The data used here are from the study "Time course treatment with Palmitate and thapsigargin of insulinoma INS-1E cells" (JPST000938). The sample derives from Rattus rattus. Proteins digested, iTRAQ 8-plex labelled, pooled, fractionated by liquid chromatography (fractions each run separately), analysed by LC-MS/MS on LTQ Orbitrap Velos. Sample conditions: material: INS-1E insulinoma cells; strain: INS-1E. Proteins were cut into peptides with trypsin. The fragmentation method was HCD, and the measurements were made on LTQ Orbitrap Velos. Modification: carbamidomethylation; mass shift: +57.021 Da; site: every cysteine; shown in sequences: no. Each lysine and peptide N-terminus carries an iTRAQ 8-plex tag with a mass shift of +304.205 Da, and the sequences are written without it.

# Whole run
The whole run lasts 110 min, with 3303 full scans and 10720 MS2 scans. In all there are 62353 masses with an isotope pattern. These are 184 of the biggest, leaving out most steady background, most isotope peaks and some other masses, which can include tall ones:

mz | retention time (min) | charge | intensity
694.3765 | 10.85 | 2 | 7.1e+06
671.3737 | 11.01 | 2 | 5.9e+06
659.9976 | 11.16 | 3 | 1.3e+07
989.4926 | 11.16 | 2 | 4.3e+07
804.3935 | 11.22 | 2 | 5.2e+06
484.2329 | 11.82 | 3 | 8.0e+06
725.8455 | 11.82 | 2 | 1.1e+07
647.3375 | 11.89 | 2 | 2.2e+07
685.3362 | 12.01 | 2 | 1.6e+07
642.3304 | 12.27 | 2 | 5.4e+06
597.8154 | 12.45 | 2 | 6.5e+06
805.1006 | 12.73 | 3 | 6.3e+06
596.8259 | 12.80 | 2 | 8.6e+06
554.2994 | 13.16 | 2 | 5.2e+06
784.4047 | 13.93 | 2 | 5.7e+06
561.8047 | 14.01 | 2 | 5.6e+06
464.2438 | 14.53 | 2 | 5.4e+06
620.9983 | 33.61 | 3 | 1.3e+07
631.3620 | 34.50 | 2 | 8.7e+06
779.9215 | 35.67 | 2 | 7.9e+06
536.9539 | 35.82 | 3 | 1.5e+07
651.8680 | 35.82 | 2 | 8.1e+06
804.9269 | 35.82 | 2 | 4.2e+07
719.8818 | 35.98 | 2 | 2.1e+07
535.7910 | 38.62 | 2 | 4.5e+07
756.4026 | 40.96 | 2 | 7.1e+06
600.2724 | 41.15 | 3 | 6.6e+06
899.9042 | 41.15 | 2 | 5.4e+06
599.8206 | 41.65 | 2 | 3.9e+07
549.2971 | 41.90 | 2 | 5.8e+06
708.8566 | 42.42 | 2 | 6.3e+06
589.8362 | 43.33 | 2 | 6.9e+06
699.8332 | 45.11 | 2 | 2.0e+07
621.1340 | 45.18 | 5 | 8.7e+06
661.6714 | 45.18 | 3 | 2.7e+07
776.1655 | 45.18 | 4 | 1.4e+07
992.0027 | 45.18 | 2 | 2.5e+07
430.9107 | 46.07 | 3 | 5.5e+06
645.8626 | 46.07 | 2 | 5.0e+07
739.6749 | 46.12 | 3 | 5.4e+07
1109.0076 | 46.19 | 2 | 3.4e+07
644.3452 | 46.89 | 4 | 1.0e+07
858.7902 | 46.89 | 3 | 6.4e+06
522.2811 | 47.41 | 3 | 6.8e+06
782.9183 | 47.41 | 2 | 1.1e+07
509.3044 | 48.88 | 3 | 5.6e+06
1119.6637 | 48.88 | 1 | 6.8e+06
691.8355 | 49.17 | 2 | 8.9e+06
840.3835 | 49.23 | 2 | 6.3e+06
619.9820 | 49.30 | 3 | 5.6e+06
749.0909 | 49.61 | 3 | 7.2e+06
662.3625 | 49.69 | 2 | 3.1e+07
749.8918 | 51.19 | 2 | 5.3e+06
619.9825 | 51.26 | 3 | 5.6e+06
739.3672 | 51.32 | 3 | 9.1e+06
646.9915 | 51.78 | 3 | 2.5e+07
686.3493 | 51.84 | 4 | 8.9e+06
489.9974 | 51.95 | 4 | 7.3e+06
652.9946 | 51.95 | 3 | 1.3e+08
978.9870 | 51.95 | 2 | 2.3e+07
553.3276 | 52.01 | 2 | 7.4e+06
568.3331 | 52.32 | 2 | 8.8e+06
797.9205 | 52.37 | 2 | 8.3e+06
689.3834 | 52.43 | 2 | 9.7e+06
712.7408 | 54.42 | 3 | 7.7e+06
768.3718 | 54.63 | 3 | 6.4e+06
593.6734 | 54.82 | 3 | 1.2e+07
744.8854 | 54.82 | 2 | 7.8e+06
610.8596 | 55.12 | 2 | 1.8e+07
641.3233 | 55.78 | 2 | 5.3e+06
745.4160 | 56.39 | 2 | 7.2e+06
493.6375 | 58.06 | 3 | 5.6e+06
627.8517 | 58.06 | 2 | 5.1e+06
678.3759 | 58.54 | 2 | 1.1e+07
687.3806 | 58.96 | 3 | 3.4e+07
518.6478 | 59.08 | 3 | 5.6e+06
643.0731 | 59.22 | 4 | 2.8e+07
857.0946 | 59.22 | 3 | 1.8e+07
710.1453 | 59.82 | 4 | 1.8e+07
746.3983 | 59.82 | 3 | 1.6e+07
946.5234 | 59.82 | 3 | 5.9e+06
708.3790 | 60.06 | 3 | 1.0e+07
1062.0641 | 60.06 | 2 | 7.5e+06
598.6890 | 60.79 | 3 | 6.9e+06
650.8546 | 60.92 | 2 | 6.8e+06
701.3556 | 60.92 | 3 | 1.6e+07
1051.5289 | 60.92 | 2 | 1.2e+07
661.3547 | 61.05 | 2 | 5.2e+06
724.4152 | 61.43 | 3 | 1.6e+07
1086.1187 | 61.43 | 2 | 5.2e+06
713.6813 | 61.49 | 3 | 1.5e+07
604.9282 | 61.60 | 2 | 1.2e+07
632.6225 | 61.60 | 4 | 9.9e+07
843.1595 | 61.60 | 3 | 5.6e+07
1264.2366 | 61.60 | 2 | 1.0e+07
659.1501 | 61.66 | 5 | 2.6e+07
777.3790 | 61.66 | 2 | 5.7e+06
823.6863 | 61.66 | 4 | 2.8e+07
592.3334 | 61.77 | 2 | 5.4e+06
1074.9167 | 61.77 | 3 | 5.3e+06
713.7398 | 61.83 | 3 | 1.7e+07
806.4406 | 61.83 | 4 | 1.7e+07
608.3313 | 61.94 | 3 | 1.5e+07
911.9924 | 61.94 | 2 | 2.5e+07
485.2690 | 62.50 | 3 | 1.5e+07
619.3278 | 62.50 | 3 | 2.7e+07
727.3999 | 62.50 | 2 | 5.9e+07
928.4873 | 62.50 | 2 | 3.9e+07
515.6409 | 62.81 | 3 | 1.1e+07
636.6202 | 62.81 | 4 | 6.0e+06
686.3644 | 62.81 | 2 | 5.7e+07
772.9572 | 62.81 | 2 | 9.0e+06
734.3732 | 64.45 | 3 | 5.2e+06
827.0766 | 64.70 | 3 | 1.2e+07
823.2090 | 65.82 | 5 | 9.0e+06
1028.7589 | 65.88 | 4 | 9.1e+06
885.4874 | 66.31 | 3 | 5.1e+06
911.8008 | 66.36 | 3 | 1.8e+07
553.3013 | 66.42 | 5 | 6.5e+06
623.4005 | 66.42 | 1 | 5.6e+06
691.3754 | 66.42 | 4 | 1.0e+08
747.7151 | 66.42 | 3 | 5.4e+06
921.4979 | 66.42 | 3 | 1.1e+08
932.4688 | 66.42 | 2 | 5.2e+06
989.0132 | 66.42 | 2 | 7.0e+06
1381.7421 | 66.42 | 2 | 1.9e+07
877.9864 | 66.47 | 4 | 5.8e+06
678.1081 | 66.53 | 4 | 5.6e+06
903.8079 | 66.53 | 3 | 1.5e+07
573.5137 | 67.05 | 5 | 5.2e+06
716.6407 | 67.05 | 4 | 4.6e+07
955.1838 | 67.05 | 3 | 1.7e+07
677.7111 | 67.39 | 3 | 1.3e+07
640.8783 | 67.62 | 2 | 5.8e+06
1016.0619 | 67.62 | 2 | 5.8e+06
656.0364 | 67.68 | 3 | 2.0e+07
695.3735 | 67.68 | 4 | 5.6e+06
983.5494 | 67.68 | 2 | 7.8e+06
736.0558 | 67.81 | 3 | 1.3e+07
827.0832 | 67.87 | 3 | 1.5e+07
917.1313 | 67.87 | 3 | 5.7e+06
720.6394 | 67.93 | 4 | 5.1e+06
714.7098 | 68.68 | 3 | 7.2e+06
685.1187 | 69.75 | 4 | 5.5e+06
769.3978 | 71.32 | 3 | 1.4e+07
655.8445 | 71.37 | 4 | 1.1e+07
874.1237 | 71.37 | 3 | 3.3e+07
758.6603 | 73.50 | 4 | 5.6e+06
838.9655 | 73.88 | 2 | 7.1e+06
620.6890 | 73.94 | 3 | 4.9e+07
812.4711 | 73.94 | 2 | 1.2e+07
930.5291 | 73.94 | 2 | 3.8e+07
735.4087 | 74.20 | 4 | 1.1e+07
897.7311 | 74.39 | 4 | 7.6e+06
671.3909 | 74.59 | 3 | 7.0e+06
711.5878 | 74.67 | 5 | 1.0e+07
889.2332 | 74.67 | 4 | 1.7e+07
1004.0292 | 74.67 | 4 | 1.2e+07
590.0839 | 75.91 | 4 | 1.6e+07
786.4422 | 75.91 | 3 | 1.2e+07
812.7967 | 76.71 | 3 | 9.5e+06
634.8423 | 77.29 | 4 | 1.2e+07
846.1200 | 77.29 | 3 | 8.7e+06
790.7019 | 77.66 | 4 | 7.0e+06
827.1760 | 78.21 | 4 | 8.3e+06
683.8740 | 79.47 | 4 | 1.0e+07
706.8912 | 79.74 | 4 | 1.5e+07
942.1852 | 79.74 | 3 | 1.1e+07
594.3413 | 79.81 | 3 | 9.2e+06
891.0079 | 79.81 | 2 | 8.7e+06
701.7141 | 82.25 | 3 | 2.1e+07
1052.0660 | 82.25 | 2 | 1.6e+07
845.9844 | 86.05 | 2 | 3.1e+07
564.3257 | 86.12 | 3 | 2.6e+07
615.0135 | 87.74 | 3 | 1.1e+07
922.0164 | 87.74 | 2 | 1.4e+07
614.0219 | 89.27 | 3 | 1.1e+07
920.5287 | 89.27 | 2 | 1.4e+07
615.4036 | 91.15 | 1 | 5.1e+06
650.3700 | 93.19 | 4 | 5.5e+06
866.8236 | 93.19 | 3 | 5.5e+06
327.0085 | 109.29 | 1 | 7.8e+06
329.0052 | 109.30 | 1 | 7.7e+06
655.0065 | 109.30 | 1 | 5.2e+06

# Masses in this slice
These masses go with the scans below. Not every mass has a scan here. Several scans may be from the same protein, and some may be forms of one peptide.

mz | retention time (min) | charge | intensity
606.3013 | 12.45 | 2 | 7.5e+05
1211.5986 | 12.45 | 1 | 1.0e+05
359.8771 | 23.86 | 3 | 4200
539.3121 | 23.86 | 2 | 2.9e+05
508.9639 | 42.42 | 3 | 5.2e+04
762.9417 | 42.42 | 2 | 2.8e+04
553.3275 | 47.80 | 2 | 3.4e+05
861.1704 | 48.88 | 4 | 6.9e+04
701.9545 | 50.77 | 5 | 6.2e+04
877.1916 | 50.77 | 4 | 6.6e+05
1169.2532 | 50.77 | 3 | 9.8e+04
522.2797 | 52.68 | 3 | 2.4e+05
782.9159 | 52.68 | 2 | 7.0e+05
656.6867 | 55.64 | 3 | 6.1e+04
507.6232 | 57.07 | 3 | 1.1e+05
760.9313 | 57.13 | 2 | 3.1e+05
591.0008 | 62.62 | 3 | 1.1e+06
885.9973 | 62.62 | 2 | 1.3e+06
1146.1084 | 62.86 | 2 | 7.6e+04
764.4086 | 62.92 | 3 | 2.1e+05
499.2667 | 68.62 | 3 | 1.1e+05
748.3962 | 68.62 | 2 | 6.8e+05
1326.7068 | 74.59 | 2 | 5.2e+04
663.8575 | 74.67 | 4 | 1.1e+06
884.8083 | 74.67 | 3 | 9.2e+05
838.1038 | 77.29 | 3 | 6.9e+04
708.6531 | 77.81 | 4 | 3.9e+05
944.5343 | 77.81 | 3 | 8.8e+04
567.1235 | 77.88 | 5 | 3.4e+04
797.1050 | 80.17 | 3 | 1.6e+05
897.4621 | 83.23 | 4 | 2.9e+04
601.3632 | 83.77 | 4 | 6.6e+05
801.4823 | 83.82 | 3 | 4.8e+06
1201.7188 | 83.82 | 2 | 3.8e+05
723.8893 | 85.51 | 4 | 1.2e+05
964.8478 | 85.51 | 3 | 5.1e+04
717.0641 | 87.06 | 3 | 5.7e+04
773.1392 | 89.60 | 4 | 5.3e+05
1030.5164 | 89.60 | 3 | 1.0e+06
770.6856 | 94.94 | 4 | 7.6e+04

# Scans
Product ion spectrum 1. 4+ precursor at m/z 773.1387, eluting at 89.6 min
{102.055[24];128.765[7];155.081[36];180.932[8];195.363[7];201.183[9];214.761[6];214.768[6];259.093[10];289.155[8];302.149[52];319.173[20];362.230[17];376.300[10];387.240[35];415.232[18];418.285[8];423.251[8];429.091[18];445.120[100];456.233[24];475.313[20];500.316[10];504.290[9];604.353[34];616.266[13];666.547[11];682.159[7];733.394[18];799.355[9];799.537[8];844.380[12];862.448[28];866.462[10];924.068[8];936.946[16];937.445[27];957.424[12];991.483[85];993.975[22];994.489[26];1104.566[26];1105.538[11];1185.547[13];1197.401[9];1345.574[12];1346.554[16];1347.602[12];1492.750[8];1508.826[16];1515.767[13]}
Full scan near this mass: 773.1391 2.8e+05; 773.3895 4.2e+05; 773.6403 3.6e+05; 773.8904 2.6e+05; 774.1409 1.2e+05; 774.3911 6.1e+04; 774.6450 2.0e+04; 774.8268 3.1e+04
Putative IDs:
  GIEEEEILPGFILCDLNNLCHSGR	99%
Identified fragments: y3 at 319.173, y4 at 456.233, y5 at 616.266, y8 at 957.424, y10 at 1185.547, y11 at 1345.574, y16++ at 936.946, b1 at 362.230, b2 at 475.313, b3 at 604.353, b4 at 733.394, b5 at 862.448, b6 at 991.483, b7 at 1104.566, y3-NH3 at 302.149, y19-H2O++ at 1105.538, int PG at 155.081, int EE at 259.093, int LPGF at 415.232, immonium E at 102.055, y16++ iso1 at 937.445

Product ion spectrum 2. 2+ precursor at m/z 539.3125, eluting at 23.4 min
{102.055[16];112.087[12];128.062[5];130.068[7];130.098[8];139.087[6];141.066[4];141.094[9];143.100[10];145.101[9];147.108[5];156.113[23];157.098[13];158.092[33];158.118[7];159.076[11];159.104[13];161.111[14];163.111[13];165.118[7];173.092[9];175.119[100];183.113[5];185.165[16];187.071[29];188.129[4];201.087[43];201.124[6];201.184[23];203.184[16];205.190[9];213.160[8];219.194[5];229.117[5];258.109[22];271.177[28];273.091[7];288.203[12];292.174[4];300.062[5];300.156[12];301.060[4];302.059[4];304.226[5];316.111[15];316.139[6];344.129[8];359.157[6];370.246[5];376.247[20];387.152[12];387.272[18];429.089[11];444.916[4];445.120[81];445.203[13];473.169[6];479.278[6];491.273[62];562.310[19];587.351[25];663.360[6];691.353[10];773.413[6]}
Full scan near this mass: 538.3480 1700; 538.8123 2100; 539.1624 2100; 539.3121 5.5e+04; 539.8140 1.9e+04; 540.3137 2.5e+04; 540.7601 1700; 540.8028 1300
Putative IDs:
  ADAEVLR	99%
Identified fragments: y1 at 175.119, y2 at 288.203, y3 at 387.272, y5 at 587.351, b1 at 376.247, b2 at 491.273, b3 at 562.310, b4 at 691.353, y1-NH3 at 158.092, y2-NH3 at 271.177, y3-NH3 at 370.246, a4 at 663.360, int AEV at 300.156, int DAE at 316.111, immonium E at 102.055, immonium R-NH3 at 112.087

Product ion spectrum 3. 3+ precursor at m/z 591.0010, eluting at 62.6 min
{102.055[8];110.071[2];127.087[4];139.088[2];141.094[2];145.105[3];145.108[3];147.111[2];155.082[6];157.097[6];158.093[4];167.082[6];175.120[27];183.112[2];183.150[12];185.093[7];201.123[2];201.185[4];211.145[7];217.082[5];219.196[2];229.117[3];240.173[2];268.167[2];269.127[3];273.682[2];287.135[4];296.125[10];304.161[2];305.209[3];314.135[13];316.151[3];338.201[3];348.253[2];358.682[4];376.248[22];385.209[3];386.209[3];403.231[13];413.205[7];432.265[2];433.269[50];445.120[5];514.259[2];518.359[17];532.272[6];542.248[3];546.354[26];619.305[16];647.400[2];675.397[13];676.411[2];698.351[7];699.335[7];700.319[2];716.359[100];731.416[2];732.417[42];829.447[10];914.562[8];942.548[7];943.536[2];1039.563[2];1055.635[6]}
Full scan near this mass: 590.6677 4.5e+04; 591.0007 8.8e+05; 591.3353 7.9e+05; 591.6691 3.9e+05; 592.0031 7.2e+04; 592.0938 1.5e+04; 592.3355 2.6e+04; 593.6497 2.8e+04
Putative IDs:
  AGIEGPLLPSEVER	99%
Identified fragments: y1 at 175.120, y2 at 304.161, y3 at 403.231, y4 at 532.272, y5 at 619.305, y6 at 716.359, y6++ at 358.682, y9 at 1039.563, b1 at 376.248, b2 at 433.269, b3 at 546.354, b4 at 675.397, b5 at 732.417, b7 at 942.548, b8 at 1055.635, y1-NH3 at 158.093, y2-NH3 at 287.135, y3-NH3 at 386.209, y4-H2O at 514.259, y6-NH3 at 699.335, a1 at 348.253, a3 at 518.359, a4 at 647.400, a7 at 914.562, int GP-CO at 127.087, int GP at 155.082, int PS-CO at 157.097, int PS-H2O at 167.082, int PL-CO at 183.150, int PS at 185.093, int EV-CO at 201.123, int PL at 211.145, int SE at 217.082, int EV at 229.117, int GPL at 268.167, int PSE-H2O at 296.125, int PSE at 314.135, int SEV at 316.151, int PSEV at 413.205, int PSEVE at 542.248, immonium E at 102.055, whole tag at 305.209, b4 iso1 at 676.411, b7 iso1 at 943.536

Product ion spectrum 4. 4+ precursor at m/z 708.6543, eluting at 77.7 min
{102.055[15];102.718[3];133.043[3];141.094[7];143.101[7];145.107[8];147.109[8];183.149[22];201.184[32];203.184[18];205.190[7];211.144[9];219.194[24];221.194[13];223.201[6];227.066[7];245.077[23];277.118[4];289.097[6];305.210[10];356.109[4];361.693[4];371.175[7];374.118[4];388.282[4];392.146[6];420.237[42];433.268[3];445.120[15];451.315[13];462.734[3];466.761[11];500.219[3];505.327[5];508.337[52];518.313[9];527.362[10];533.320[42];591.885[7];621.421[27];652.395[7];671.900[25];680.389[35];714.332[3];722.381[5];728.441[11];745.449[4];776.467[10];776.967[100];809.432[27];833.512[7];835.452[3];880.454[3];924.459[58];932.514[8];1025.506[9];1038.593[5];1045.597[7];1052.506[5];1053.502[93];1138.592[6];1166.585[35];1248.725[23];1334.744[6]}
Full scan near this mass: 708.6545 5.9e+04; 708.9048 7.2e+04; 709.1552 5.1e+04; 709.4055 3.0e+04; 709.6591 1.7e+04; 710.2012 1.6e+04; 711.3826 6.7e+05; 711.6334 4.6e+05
Putative IDs:
  DLFEDELIPLCEKIGK	99%
Identified fragments: y1 at 451.315, y2 at 508.337, y3 at 621.421, y4++ at 527.362, y5++ at 591.885, y6++ at 671.900, y7++ at 728.441, y8++ at 776.967, y8+++ at 518.313, y9++ at 833.512, b1 at 420.237, b2 at 533.320, b3 at 680.389, b4 at 809.432, b5 at 924.459, b6 at 1053.502, b7 at 1166.585, a2 at 505.327, a3 at 652.395, a6 at 1025.506, a7 at 1138.592, int IP-CO at 183.149, int IP at 211.144, int ED-H2O at 227.066, int ED at 245.077, int FE at 277.118, int EDE-H2O at 356.109, int PLC at 371.175, int EDE at 374.118, int FED at 392.146, int PLCE at 500.219, int CEK at 722.381, int LCEK at 835.452, int PLCEK at 932.514, int PLCEKI at 1045.597, immonium E at 102.055, immonium C(cam) at 133.043, whole tag at 305.210

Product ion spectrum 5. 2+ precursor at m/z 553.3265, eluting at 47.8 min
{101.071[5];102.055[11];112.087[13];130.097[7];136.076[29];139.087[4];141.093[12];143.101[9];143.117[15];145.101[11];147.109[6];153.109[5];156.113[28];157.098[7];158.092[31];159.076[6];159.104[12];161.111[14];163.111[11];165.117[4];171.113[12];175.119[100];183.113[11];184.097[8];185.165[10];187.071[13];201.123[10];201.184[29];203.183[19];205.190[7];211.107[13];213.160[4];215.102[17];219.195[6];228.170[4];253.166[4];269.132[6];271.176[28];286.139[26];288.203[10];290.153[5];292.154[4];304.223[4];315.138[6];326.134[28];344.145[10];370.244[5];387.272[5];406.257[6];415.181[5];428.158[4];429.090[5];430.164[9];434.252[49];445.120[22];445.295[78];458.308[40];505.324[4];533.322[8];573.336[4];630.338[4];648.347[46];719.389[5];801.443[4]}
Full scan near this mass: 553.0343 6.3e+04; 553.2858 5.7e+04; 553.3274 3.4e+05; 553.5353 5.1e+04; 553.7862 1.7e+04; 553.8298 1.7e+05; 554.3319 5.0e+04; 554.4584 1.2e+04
Putative IDs:
  EVDAVLR	99%
Identified fragments: y1 at 175.119, y2 at 288.203, y3 at 387.272, y4 at 458.308, y5 at 573.336, b1 at 434.252, b2 at 533.322, b3 at 648.347, b4 at 719.389, y1-NH3 at 158.092, y2-NH3 at 271.176, y3-NH3 at 370.244, b3-H2O at 630.338, a1 at 406.257, a2 at 505.324, int VDA at 286.139, immonium E at 102.055, immonium R-NH3 at 112.087

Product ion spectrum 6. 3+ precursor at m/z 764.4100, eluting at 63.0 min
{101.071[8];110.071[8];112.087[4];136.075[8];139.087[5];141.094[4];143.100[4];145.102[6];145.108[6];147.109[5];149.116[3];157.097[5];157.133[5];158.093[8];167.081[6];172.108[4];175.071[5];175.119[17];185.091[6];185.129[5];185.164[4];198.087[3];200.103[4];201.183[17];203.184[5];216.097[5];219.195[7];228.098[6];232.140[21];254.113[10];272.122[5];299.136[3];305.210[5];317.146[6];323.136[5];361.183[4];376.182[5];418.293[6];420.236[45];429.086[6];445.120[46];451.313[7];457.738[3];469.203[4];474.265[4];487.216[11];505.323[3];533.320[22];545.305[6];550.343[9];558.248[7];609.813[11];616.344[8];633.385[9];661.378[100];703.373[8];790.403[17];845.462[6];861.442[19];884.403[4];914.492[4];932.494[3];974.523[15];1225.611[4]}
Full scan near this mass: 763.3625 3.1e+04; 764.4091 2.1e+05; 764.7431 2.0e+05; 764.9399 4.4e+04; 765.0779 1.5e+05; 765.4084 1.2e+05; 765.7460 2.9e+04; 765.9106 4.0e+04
Putative IDs:
  DLQPSSSQAVLASSAALEGR	99%
Identified fragments: y1 at 175.119, y2 at 232.140, y3 at 361.183, y4 at 474.265, y5 at 545.305, y6 at 616.344, y7 at 703.373, y8 at 790.403, y9 at 861.442, y10 at 974.523, b1 at 420.236, b2 at 533.320, b3 at 661.378, b5 at 845.462, b6 at 932.494, y1-NH3 at 158.093, b6-H2O at 914.492, a2 at 505.323, a3 at 633.385, int PS-CO at 157.097, int LA-CO at 157.133, int PS-H2O at 167.081, int QA-CO at 172.108, int SS at 175.071, int PS at 185.091, int LA at 185.129, int SQ-H2O at 198.087, int QA at 200.103, int SQ at 216.097, int PSS-H2O at 254.113, int PSS at 272.122, int ASSA at 317.146, int PSSSQ at 487.216, int PSSSQA at 558.248, immonium Q at 101.071, immonium R-NH3 at 112.087, whole tag at 305.210

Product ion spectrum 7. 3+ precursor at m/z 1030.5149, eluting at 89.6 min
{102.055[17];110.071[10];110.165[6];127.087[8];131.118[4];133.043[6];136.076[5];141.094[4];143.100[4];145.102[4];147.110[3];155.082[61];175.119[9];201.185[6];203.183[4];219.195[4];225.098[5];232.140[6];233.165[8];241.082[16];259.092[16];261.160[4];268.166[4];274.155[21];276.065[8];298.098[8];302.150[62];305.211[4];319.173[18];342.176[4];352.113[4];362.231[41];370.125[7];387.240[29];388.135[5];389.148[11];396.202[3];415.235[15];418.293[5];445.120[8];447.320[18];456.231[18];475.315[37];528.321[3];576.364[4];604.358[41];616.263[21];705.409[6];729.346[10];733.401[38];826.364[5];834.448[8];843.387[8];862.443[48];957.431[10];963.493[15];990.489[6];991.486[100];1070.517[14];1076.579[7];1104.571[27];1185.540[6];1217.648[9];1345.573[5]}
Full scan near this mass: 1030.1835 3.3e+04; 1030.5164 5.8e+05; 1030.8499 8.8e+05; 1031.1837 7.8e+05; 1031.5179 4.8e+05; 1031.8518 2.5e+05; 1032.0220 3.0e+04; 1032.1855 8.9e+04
The same neutral mass as scan 1, in a different charge state and at about the same time. The peaks in common include that scan's b6, b7, y3, y4, y5, y8, y10 and y11.
Putative IDs:
  GIEEEEILPGFILCDLNNLCHSGR	99%
Identified fragments: y1 at 175.119, y2 at 232.140, y3 at 319.173, y4 at 456.231, y5 at 616.263, y6 at 729.346, y7 at 843.387, y8 at 957.431, y9 at 1070.517, y10 at 1185.540, y11 at 1345.573, b1 at 362.231, b2 at 475.315, b3 at 604.358, b4 at 733.401, b5 at 862.443, b6 at 991.486, b7 at 1104.571, b8 at 1217.648, y7-NH3 at 826.364, a2 at 447.320, a3 at 576.364, a4 at 705.409, a5 at 834.448, a6 at 963.493, a7 at 1076.579, int PG-CO at 127.087, int PG at 155.082, int HS at 225.098, int FI-CO at 233.165, int EE-H2O at 241.082, int EE at 259.092, int FI at 261.160, int LPG at 268.166, int CD at 276.065, int CH at 298.098, int PGF at 302.150, int LNN at 342.176, int EEE-H2O at 370.125, int EEE at 388.135, int LCD at 389.148, int LPGF at 415.235, int PGFIL at 528.321, immonium E at 102.055, immonium H at 110.071, immonium C(cam) at 133.043, whole tag at 305.211

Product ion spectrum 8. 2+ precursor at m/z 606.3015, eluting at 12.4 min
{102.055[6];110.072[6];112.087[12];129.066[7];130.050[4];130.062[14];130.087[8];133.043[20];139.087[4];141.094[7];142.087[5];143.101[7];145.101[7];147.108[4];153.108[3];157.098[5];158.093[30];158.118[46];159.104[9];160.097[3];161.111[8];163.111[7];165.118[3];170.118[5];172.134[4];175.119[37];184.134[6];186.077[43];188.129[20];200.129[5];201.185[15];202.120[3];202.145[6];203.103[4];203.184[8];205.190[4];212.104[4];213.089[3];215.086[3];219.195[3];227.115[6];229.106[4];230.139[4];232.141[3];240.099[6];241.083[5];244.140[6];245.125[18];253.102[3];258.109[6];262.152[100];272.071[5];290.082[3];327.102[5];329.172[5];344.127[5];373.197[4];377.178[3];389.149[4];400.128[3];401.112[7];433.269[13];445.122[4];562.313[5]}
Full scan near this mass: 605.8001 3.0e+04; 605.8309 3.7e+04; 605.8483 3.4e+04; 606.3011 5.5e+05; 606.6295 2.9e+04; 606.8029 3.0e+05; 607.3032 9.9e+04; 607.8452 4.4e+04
Putative IDs:
  QECLDSR	90%
  QSSMPDSR	10%
Identified fragments (best match): y1 at 175.119, y2 at 262.152, y3 at 377.178, b1 at 433.269, b2 at 562.313, y1-NH3 at 158.093, y2-H2O at 244.140, y2-NH3 at 245.125, int CLD at 389.149, immonium E at 102.055, immonium R-NH3 at 112.087, immonium C(cam) at 133.043

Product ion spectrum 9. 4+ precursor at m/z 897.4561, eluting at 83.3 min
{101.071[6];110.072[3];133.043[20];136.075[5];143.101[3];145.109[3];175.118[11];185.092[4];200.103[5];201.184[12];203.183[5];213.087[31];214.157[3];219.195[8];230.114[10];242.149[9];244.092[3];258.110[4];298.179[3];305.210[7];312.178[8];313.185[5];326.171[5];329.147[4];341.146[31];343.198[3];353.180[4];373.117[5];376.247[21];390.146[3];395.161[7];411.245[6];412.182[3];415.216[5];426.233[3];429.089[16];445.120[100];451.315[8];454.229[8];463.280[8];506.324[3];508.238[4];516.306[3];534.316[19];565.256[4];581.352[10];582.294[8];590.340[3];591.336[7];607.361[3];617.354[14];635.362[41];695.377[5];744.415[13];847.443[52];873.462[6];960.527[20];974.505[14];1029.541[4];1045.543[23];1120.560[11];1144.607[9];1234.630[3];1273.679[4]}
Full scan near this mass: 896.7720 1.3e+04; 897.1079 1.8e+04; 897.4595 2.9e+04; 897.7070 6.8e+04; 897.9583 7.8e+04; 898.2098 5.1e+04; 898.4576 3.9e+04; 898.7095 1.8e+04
Putative IDs:
  ASATPDICPDQLQLAQEATQVATEYGLVHR	99%
Identified fragments: y1 at 175.118, y2 at 312.178, y3 at 411.245, y5 at 581.352, y6 at 744.415, y7 at 873.462, y8 at 974.505, y9 at 1045.543, y10 at 1144.607, b1 at 376.247, b2 at 463.280, b3 at 534.316, b4 at 635.362, b6 at 847.443, b7 at 960.527, b8 at 1120.560, b3-H2O at 516.306, b4-H2O at 617.354, a3 at 506.324, a4 at 607.361, int PD-CO at 185.092, int AQ at 200.103, int PD at 213.087, int QL-CO at 214.157, int TQ at 230.114, int QL at 242.149, int DQ at 244.092, int QE at 258.110, int QLA at 313.185, int PDI at 326.171, int AQE at 329.147, int PDQ at 341.146, int CPD at 373.117, int PDQL at 454.229, int PDQLQ at 582.294, int PDQLQL at 695.377, immonium Q at 101.071, immonium H at 110.072, immonium C(cam) at 133.043, immonium Y at 136.075, whole tag at 305.210

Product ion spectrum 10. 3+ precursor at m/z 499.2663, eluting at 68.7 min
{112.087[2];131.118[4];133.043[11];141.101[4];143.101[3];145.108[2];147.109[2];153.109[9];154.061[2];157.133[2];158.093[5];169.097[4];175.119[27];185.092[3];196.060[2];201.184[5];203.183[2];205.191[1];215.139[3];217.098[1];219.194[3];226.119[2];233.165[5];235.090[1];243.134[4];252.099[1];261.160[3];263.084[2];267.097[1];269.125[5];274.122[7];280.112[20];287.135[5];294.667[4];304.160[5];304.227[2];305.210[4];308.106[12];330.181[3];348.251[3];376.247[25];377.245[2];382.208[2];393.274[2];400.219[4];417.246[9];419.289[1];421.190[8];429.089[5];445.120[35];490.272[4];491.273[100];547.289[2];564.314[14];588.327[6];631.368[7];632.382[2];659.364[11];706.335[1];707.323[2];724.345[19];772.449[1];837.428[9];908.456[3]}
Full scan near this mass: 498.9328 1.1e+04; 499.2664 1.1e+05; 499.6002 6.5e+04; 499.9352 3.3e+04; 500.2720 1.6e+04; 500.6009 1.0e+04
Putative IDs:
  ADPALCFLER	99%
Identified fragments: y1 at 175.119, y2 at 304.160, y3 at 417.246, y4 at 564.314, y5 at 724.345, y6 at 837.428, y7 at 908.456, b1 at 376.247, b2 at 491.273, b3 at 588.327, b4 at 659.364, b5 at 772.449, y1-NH3 at 158.093, y2-NH3 at 287.135, y3-NH3 at 400.219, y4-NH3 at 547.289, y5-H2O at 706.335, y5-NH3 at 707.323, a1 at 348.251, a4 at 631.368, int PA-CO at 141.101, int PA at 169.097, int LE-CO at 215.139, int FL-CO at 233.165, int LE at 243.134, int FL at 261.160, int LC at 274.122, int CF-CO at 280.112, int CF at 308.106, int LCF at 421.190, immonium R-NH3 at 112.087, immonium C(cam) at 133.043, whole tag at 305.210, b1 iso1 at 377.245, a4 iso1 at 632.382

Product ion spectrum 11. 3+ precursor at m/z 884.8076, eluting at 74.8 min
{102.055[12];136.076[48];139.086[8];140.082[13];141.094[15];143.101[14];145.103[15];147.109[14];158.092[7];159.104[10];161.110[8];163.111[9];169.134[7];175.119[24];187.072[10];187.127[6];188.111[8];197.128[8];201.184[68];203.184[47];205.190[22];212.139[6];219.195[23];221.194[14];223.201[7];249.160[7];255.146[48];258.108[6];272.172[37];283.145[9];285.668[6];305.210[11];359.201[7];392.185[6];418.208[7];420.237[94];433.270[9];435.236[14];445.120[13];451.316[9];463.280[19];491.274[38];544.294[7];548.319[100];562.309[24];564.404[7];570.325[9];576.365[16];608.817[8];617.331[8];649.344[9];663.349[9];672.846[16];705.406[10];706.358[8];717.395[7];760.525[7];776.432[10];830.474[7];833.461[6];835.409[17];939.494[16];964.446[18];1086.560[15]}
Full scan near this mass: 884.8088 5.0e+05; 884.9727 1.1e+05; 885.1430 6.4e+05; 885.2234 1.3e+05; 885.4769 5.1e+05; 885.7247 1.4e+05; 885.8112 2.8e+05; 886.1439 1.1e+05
Putative IDs:
  DAASGEEIGKFYLDLYPR	99%
Identified fragments: y1 at 175.119, y2 at 272.172, y3 at 435.236, y4 at 548.319, y5 at 663.349, y6 at 776.432, y7 at 939.494, y8 at 1086.560, b1 at 420.237, b2 at 491.274, b3 at 562.309, b4 at 649.344, b5 at 706.358, b6 at 835.409, b7 at 964.446, y1-NH3 at 158.092, y2-NH3 at 255.146, y3-NH3 at 418.208, b3-H2O at 544.294, a2 at 463.280, int GE at 187.072, int YLD at 392.185, immonium E at 102.055, immonium Y at 136.076, whole tag at 305.210

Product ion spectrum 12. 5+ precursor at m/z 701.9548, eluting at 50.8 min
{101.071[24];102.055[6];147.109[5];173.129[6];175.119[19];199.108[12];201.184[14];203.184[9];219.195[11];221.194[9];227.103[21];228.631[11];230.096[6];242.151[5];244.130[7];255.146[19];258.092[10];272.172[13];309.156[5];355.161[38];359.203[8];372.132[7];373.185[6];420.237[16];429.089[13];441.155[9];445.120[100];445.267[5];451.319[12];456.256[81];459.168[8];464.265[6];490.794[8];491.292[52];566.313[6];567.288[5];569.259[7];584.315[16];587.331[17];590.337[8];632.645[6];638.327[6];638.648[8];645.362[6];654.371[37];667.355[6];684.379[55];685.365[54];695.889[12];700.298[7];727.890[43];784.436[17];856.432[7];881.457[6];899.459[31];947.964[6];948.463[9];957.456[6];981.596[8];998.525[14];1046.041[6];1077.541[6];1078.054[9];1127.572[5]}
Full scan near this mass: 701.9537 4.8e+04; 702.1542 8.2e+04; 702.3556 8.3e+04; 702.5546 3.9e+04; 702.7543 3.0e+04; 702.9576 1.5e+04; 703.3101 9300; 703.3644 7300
Putative IDs:
  DKEPTQM[Oxidation]PCNSLQPEQVDSLQPSPR	99%
Identified fragments: y1 at 175.119, y2 at 272.172, y3 at 359.203, y4 at 456.256, y4++ at 228.631, y5 at 584.315, y7 at 784.436, y8 at 899.459, y9 at 998.525, b1 at 420.237, b3++ at 491.292, b5++ at 590.337, b6++ at 654.371, b7++ at 727.890, b9++ at 856.432, b13++ at 1077.541, y2-NH3 at 255.146, y5-NH3 at 567.288, y8-H2O at 881.457, b6-H2O++ at 645.362, b11-H2O++ at 947.964, b11-NH3++ at 948.463, int PT at 199.108, int EP at 227.103, int PC-CO at 230.096, int LQ at 242.151, int PC at 258.092, int QPE at 355.161, int PCN at 372.132, int PCNS at 459.168, int PEQVD at 569.259, int PCNSLQ at 700.298, immonium Q at 101.071, immonium E at 102.055, b13++ iso1 at 1078.054

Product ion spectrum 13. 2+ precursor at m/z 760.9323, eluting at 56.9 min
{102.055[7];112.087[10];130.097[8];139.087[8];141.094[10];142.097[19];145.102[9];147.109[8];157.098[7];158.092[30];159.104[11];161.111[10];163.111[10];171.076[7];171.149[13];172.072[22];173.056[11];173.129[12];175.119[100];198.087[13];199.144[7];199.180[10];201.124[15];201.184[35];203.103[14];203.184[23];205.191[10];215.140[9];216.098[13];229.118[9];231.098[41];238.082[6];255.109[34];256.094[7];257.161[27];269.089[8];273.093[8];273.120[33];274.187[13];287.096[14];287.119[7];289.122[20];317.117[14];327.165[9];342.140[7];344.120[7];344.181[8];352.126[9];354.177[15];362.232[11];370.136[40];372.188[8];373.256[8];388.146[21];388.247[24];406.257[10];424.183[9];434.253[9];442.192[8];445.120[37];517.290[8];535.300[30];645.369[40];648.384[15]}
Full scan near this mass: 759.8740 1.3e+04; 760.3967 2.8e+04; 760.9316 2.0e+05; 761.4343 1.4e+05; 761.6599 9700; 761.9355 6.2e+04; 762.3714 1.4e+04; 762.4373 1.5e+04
Putative IDs:
  TELIDGNTVVR	99%
Identified fragments: y1 at 175.119, y2 at 274.187, y3 at 373.256, y6 at 645.369, b1 at 406.257, b2 at 535.300, b3 at 648.384, y1-NH3 at 158.092, y2-NH3 at 257.161, y7-NH3++ at 372.188, b2-H2O at 517.290, int GNT-H2O at 255.109, int GNT at 273.120, int DGN at 287.096, int DGNT at 388.146, immonium E at 102.055, immonium R-NH3 at 112.087

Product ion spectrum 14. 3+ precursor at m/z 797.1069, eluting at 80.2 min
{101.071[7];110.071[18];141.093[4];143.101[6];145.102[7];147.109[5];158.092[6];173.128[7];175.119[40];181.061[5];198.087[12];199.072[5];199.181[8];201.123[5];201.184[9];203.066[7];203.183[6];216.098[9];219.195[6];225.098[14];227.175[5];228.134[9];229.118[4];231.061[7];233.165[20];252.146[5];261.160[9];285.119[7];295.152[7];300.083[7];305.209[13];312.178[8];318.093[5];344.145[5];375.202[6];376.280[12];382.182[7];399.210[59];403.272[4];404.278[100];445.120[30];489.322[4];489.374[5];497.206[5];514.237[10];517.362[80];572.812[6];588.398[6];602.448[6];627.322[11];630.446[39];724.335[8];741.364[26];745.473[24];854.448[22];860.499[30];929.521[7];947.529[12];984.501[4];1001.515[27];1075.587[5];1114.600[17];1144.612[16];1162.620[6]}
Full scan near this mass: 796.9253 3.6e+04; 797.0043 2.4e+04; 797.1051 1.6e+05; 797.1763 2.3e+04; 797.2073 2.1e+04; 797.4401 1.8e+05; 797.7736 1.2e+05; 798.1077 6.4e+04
Putative IDs:
  VLIDDSQSIIFINLDSHR	99%
Identified fragments: y1 at 175.119, y2 at 312.178, y3 at 399.210, y4 at 514.237, y5 at 627.322, y6 at 741.364, y7 at 854.448, y8 at 1001.515, y9 at 1114.600, b1 at 404.278, b2 at 517.362, b3 at 630.446, b4 at 745.473, b5 at 860.499, b6 at 947.529, b7 at 1075.587, b8 at 1162.620, y1-NH3 at 158.092, y2-NH3 at 295.152, y3-NH3 at 382.182, y4-NH3 at 497.206, y6-NH3 at 724.335, y8-NH3 at 984.501, b6-H2O at 929.521, b8-H2O at 1144.612, a1 at 376.280, a2 at 489.374, a3 at 602.448, int SI-CO at 173.128, int SQ-H2O at 198.087, int LI-CO at 199.181, int SI at 201.123, int DS at 203.066, int SQ at 216.098, int SH at 225.098, int LI at 227.175, int IN at 228.134, int ID at 229.118, int DD at 231.061, int IF-CO at 233.165, int IF at 261.160, int DDS-H2O at 300.083, int DDS at 318.093, int IDD at 344.145, int FIN at 375.202, immonium Q at 101.071, immonium H at 110.071, whole tag at 305.209

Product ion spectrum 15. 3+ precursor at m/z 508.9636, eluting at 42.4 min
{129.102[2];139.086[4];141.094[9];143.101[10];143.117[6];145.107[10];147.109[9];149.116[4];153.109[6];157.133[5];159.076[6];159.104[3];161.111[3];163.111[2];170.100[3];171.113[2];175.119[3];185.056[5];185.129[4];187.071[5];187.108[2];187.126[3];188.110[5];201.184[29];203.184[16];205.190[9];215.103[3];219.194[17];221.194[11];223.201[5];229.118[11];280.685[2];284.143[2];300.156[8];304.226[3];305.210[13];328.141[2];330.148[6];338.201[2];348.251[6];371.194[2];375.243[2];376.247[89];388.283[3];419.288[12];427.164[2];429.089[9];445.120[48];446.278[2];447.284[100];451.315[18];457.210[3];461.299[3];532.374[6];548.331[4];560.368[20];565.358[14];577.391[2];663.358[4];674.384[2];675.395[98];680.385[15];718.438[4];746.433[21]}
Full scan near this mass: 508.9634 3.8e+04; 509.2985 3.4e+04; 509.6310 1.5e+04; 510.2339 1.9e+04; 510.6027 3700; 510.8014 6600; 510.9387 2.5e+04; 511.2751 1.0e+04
Putative IDs:
  AAIDAVDNK	99%
Identified fragments: y1 at 451.315, y2 at 565.358, y3 at 680.385, b1 at 376.247, b2 at 447.284, b3 at 560.368, b4 at 675.395, b5 at 746.433, y2-NH3 at 548.331, y3-NH3 at 663.358, a1 at 348.251, a2 at 419.288, a3 at 532.374, a5 at 718.438, int AV-CO at 143.117, int AI-CO at 157.133, int DA-CO at 159.076, int AV at 171.113, int AI at 185.129, int DA at 187.071, int VD-CO at 187.108, int VD at 215.103, int ID at 229.118, int AID at 300.156, int AIDA at 371.194, whole tag at 305.210

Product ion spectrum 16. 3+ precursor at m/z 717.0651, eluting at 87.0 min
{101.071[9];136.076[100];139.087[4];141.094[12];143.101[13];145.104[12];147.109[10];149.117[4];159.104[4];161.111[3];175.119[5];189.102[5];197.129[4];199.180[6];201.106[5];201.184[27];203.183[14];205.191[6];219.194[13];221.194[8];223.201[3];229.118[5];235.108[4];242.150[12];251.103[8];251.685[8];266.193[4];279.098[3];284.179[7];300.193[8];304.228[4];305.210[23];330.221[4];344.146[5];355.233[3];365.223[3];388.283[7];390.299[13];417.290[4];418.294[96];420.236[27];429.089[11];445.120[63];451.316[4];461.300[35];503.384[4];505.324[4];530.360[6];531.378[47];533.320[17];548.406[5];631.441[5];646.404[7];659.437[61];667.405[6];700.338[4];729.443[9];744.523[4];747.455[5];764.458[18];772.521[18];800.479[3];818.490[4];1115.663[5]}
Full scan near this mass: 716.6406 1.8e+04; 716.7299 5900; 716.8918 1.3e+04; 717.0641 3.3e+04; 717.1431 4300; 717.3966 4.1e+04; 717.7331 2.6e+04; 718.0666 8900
Putative IDs: no confident match

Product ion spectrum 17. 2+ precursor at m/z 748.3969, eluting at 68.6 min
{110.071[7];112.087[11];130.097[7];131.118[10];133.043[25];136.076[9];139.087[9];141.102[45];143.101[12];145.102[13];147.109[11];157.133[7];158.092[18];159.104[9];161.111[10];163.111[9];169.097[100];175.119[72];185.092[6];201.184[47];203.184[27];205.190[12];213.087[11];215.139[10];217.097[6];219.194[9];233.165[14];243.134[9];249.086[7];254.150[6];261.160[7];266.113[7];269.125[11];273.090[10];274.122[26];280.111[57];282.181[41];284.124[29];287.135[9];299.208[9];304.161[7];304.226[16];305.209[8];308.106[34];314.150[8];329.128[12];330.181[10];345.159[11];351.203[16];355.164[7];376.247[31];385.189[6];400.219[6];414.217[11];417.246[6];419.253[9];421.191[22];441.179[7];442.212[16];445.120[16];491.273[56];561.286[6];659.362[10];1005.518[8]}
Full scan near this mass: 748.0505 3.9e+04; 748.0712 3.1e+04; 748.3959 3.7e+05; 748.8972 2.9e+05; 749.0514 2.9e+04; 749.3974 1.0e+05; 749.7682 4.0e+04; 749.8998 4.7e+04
The same neutral mass as scan 10, in a different charge state and at about the same time. Shared peaks include scan 10's b1, b2, b4, y1, y2 and y3.
Putative IDs:
  ADPALCFLER	99%
Identified fragments: y1 at 175.119, y2 at 304.161, y3 at 417.246, y8 at 1005.518, b1 at 376.247, b2 at 491.273, b4 at 659.362, y1-NH3 at 158.092, y2-NH3 at 287.135, y3-NH3 at 400.219, int PAL at 282.181, int DPA at 284.124, int ALC at 345.159, int LCF at 421.191, int PALC at 442.212, immonium R-NH3 at 112.087, immonium C(cam) at 133.043, whole tag at 305.209

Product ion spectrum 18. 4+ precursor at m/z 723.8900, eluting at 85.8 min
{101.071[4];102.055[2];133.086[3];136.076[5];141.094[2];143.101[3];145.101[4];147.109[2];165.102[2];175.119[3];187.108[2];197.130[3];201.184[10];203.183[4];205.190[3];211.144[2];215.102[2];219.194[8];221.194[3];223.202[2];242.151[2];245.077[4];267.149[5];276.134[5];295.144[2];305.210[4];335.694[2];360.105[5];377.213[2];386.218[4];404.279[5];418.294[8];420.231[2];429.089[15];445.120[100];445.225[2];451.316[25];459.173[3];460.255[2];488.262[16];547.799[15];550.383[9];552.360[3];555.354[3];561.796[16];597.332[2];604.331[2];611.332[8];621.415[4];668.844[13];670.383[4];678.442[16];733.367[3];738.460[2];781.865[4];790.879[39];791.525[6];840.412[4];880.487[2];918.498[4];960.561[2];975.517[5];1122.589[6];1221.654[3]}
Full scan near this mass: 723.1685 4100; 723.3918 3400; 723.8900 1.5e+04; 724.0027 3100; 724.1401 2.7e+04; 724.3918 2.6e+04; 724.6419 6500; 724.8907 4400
Putative IDs:
  LHDTFGFVDEDVFFQLGAVK	99%
Identified fragments: y1 at 451.316, y2 at 550.383, y3 at 621.415, y4 at 678.442, y5 at 791.525, b1 at 418.294, b2 at 555.354, b3 at 670.383, b3++ at 335.694, b4++ at 386.218, b5 at 918.498, b6 at 975.517, b6++ at 488.262, b7 at 1122.589, b7++ at 561.796, b8 at 1221.654, b8++ at 611.332, b9++ at 668.844, b10++ at 733.367, b11++ at 790.879, b12++ at 840.412, b4-H2O++ at 377.213, b11-H2O++ at 781.865, int VD-CO at 187.108, int VD at 215.102, int QL at 242.151, int DE at 245.077, int FF-CO at 267.149, int FQ at 276.134, int FF at 295.144, int DED at 360.105, int VDED at 459.173, immonium Q at 101.071, immonium E at 102.055, whole tag at 305.210

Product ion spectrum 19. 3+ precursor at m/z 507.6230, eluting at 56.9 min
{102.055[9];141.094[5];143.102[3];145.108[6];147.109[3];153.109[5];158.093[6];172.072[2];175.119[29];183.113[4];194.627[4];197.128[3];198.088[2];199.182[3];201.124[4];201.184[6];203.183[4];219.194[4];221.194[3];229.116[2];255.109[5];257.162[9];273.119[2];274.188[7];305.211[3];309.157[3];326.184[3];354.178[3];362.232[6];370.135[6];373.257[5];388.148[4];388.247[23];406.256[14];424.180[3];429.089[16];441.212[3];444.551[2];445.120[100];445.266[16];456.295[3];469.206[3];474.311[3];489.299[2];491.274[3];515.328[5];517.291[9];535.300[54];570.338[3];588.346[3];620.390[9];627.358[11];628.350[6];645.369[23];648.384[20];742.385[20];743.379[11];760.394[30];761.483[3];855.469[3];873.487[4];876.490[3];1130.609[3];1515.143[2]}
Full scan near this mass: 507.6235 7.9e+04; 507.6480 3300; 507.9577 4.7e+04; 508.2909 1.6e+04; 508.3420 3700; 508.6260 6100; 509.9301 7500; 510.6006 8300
The same neutral mass as scan 13, in a different charge state and at about the same time. Recurring here: scan 13's b1, b2, b3, y1, y2, y3 and y6.
Putative IDs:
  TELIDGNTVVR	99%
Identified fragments: y1 at 175.119, y2 at 274.188, y3 at 373.257, y4 at 474.311, y5 at 588.346, y6 at 645.369, y7 at 760.394, y8 at 873.487, b1 at 406.256, b2 at 535.300, b3 at 648.384, b4 at 761.483, b5 at 876.490, y1-NH3 at 158.093, y2-NH3 at 257.162, y4-H2O at 456.295, y5-H2O at 570.338, y6-H2O at 627.358, y6-NH3 at 628.350, y7-H2O at 742.385, y7-NH3 at 743.379, y8-H2O at 855.469, b2-H2O at 517.291, b8-H2O at 1130.609, a3 at 620.390, int GN at 172.072, int TV-H2O at 183.113, int TV at 201.124, int ID at 229.116, int GNT-H2O at 255.109, int GNT at 273.119, int DGNT at 388.148, immonium E at 102.055, whole tag at 305.211

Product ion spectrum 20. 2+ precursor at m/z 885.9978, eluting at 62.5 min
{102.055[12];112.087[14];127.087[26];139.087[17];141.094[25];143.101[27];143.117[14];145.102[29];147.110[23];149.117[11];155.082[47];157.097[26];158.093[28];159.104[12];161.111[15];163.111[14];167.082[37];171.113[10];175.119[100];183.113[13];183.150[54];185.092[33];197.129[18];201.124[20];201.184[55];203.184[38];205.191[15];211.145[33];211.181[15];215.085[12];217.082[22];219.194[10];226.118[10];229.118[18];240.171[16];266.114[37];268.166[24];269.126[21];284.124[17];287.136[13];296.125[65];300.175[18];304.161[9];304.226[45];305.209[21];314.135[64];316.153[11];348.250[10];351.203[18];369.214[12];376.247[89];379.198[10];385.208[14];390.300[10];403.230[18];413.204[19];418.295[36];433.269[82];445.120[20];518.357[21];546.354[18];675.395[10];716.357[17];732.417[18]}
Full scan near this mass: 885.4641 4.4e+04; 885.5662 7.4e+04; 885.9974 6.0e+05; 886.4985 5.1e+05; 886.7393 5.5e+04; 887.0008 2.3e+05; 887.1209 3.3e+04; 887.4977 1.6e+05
The same neutral mass as scan 3, at another charge and at about the same time. Recurring here: scan 3's b2, b3, b4, b5, y1, y2, y3 and y6.
Putative IDs:
  AGIEGPLLPSEVER	99%
Identified fragments: y1 at 175.119, y2 at 304.161, y3 at 403.230, y6 at 716.357, b1 at 376.247, b2 at 433.269, b3 at 546.354, b4 at 675.395, b5 at 732.417, y1-NH3 at 158.093, y2-NH3 at 287.136, a1 at 348.250, a3 at 518.357, int EGP-H2O at 266.114, int GPL at 268.166, int EGP at 284.124, int PSE-H2O at 296.125, int PSE at 314.135, int SEV at 316.153, int PSEV at 413.204, immonium E at 102.055, immonium R-NH3 at 112.087, whole tag at 305.209

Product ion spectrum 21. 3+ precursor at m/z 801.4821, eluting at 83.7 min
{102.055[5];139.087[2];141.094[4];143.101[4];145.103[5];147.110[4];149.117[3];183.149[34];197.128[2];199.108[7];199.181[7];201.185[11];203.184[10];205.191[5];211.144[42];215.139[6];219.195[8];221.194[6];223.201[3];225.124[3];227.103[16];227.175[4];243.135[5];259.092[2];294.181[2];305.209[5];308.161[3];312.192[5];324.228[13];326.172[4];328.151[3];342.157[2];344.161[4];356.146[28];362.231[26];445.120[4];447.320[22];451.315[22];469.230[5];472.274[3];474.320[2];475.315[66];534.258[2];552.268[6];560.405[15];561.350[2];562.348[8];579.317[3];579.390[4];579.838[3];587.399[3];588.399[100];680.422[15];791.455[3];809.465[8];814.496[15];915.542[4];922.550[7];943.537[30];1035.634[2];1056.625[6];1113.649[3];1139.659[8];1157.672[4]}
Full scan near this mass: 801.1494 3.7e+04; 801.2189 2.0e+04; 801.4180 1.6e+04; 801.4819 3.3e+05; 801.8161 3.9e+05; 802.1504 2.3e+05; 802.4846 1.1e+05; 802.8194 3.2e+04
Putative IDs:
  GLLPEELTPLILETQK	99%
Identified fragments: y1 at 451.315, y3 at 680.422, y4 at 809.465, y5 at 922.550, y6 at 1035.634, b1 at 362.231, b2 at 475.315, b3 at 588.399, b5 at 814.496, b6 at 943.537, b7 at 1056.625, b8 at 1157.672, y2-NH3 at 562.348, y4-H2O at 791.455, b8-H2O at 1139.659, a2 at 447.320, a3 at 560.405, a6 at 915.542, int LP-CO at 183.149, int LT-H2O at 197.128, int TP at 199.108, int LL-CO at 199.181, int LP at 211.144, int LT at 215.139, int EL-H2O at 225.124, int PE at 227.103, int LL at 227.175, int EL at 243.135, int EE at 259.092, int LTP-H2O at 294.181, int LTP at 312.192, int LLP at 324.228, int PEE at 356.146, int LPEE at 469.230, immonium E at 102.055, whole tag at 305.209

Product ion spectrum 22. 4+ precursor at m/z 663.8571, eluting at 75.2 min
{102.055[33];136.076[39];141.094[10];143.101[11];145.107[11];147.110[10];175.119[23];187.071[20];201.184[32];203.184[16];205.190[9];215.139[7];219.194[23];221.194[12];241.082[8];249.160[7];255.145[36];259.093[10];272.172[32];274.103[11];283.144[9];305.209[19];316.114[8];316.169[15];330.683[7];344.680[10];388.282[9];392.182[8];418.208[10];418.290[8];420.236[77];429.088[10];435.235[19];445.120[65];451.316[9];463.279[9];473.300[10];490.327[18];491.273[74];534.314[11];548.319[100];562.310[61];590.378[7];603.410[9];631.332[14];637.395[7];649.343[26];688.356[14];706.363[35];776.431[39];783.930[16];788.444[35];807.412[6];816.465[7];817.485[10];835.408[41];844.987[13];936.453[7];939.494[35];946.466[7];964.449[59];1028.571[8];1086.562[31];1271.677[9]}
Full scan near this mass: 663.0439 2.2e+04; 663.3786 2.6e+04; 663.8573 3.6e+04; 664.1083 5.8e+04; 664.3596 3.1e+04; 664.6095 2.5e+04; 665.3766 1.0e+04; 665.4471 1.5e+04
Same neutral mass as scan 11, at another charge and at about the same time. The peaks in common include that scan's b7, y1, y2, y3, y4, y6, y7 and y8.
Putative IDs:
  DAASGEEIGKFYLDLYPR	99%
Identified fragments: y1 at 175.119, y2 at 272.172, y3 at 435.235, y4 at 548.319, y6 at 776.431, y7 at 939.494, y8 at 1086.562, y10++ at 788.444, y11++ at 844.987, b1 at 420.236, b2 at 491.273, b3 at 562.310, b4 at 649.343, b5 at 706.363, b6 at 835.408, b7 at 964.449, b10++ at 783.930, y2-NH3 at 255.145, y3-NH3 at 418.208, b4-H2O at 631.332, b5-H2O at 688.356, a2 at 463.279, a3 at 534.314, a6 at 807.412, a7 at 936.453, int GE at 187.071, int EE-H2O at 241.082, int EE at 259.093, int SGE at 274.103, int GEE at 316.114, int YLD at 392.182, int GK at 490.327, int IGK at 603.410, int GKF at 637.395, immonium E at 102.055, immonium Y at 136.076, whole tag at 305.209

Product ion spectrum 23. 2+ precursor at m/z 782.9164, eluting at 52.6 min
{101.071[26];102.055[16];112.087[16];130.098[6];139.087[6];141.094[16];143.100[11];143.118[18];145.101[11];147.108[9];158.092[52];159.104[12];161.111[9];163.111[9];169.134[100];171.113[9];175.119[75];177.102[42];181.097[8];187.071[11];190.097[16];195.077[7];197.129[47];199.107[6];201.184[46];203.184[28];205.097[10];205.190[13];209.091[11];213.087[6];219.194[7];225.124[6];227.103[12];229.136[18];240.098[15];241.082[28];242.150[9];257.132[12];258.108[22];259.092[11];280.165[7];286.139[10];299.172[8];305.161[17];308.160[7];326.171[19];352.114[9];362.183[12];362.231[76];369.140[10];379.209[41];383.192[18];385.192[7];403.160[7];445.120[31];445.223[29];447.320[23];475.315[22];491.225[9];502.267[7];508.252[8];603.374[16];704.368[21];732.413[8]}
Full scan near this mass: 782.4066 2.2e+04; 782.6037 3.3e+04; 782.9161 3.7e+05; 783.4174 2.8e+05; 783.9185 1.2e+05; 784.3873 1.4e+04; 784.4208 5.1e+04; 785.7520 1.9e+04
Putative IDs:
  GLQEEPVEGFR	99%
Identified fragments: y1 at 175.119, y3 at 379.209, y4 at 508.252, y6 at 704.368, b1 at 362.231, b2 at 475.315, b3 at 603.374, b4 at 732.413, y1-NH3 at 158.092, y2-NH3 at 305.161, y3-NH3 at 362.183, y4-NH3 at 491.225, a2 at 447.320, int VEG at 286.139, int EPV-H2O at 308.160, int EPV at 326.171, int PVEG at 383.192, immonium Q at 101.071, immonium E at 102.055, immonium R-NH3 at 112.087

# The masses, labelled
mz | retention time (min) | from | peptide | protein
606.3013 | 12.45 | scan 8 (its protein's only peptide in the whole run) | QECLDSR | Psma1 (rests on one peptide)
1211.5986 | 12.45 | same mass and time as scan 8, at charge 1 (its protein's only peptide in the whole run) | QECLDSR | Psma1 (rests on one peptide)
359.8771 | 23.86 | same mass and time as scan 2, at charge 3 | ADAEVLR | Anxa5
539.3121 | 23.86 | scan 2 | ADAEVLR | Anxa5
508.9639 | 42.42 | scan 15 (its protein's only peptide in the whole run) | AAIDAVDNK | Ankib1 (rests on one peptide)
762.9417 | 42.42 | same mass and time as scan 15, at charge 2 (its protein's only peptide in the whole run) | AAIDAVDNK | Ankib1 (rests on one peptide)
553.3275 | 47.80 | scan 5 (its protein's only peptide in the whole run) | EVDAVLR | Cmbl (rests on one peptide)
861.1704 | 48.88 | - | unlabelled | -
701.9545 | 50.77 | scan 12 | DKEPTQM[Oxidation]PCNSLQPEQVDSLQPSPR | Mki67
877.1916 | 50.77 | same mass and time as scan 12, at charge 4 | DKEPTQM[Oxidation]PCNSLQPEQVDSLQPSPR | Mki67
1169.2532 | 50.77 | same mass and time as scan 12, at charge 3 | DKEPTQM[Oxidation]PCNSLQPEQVDSLQPSPR | Mki67
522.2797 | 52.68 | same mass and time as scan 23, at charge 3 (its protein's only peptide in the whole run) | GLQEEPVEGFR | Cdc34 (rests on one peptide)
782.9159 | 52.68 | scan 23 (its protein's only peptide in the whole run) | GLQEEPVEGFR | Cdc34 (rests on one peptide)
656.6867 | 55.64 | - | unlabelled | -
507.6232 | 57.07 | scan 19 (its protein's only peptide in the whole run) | TELIDGNTVVR | Esrp1 (rests on one peptide)
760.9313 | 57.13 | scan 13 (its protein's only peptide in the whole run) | TELIDGNTVVR | Esrp1 (rests on one peptide)
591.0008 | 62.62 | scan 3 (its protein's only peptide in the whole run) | AGIEGPLLPSEVER | Son (rests on one peptide)
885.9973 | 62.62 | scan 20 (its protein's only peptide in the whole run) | AGIEGPLLPSEVER | Son (rests on one peptide)
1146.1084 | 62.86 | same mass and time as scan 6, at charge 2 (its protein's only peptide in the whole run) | DLQPSSSQAVLASSAALEGR | Eipr1 (rests on one peptide)
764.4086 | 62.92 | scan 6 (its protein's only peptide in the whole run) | DLQPSSSQAVLASSAALEGR | Eipr1 (rests on one peptide)
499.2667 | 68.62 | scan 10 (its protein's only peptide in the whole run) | ADPALCFLER | Chd7 (rests on one peptide)
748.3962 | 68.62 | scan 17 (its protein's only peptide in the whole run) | ADPALCFLER | Chd7 (rests on one peptide)
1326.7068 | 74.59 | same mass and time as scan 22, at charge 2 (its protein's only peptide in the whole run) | DAASGEEIGKFYLDLYPR | Thop1 (rests on one peptide)
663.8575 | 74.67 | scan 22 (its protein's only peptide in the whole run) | DAASGEEIGKFYLDLYPR | Thop1 (rests on one peptide)
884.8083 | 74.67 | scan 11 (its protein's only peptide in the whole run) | DAASGEEIGKFYLDLYPR | Thop1 (rests on one peptide)
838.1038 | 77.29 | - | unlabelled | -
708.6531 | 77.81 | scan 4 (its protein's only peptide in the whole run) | DLFEDELIPLCEKIGK | A1cf (rests on one peptide)
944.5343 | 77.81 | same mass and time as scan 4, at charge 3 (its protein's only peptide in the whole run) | DLFEDELIPLCEKIGK | A1cf (rests on one peptide)
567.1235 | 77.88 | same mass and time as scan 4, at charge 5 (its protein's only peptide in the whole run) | DLFEDELIPLCEKIGK | A1cf (rests on one peptide)
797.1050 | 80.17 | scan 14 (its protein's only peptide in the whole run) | VLIDDSQSIIFINLDSHR | Mrs2 (rests on one peptide)
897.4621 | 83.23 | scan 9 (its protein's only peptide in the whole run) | ASATPDICPDQLQLAQEATQVATEYGLVHR | Rhpn1 (rests on one peptide)
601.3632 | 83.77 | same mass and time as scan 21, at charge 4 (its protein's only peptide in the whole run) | GLLPEELTPLILETQK | Etfa (rests on one peptide)
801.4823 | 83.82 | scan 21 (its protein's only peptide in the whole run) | GLLPEELTPLILETQK | Etfa (rests on one peptide)
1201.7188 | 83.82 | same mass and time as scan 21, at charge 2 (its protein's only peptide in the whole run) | GLLPEELTPLILETQK | Etfa (rests on one peptide)
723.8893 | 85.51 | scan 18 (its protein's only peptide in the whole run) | LHDTFGFVDEDVFFQLGAVK | Ccar1 (rests on one peptide)
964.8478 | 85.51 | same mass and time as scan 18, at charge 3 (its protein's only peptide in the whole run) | LHDTFGFVDEDVFFQLGAVK | Ccar1 (rests on one peptide)
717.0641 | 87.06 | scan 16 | unlabelled | -
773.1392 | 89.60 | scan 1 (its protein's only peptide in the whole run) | GIEEEEILPGFILCDLNNLCHSGR | Gspt1 (rests on one peptide)
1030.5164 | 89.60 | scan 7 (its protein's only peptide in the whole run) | GIEEEEILPGFILCDLNNLCHSGR | Gspt1 (rests on one peptide)
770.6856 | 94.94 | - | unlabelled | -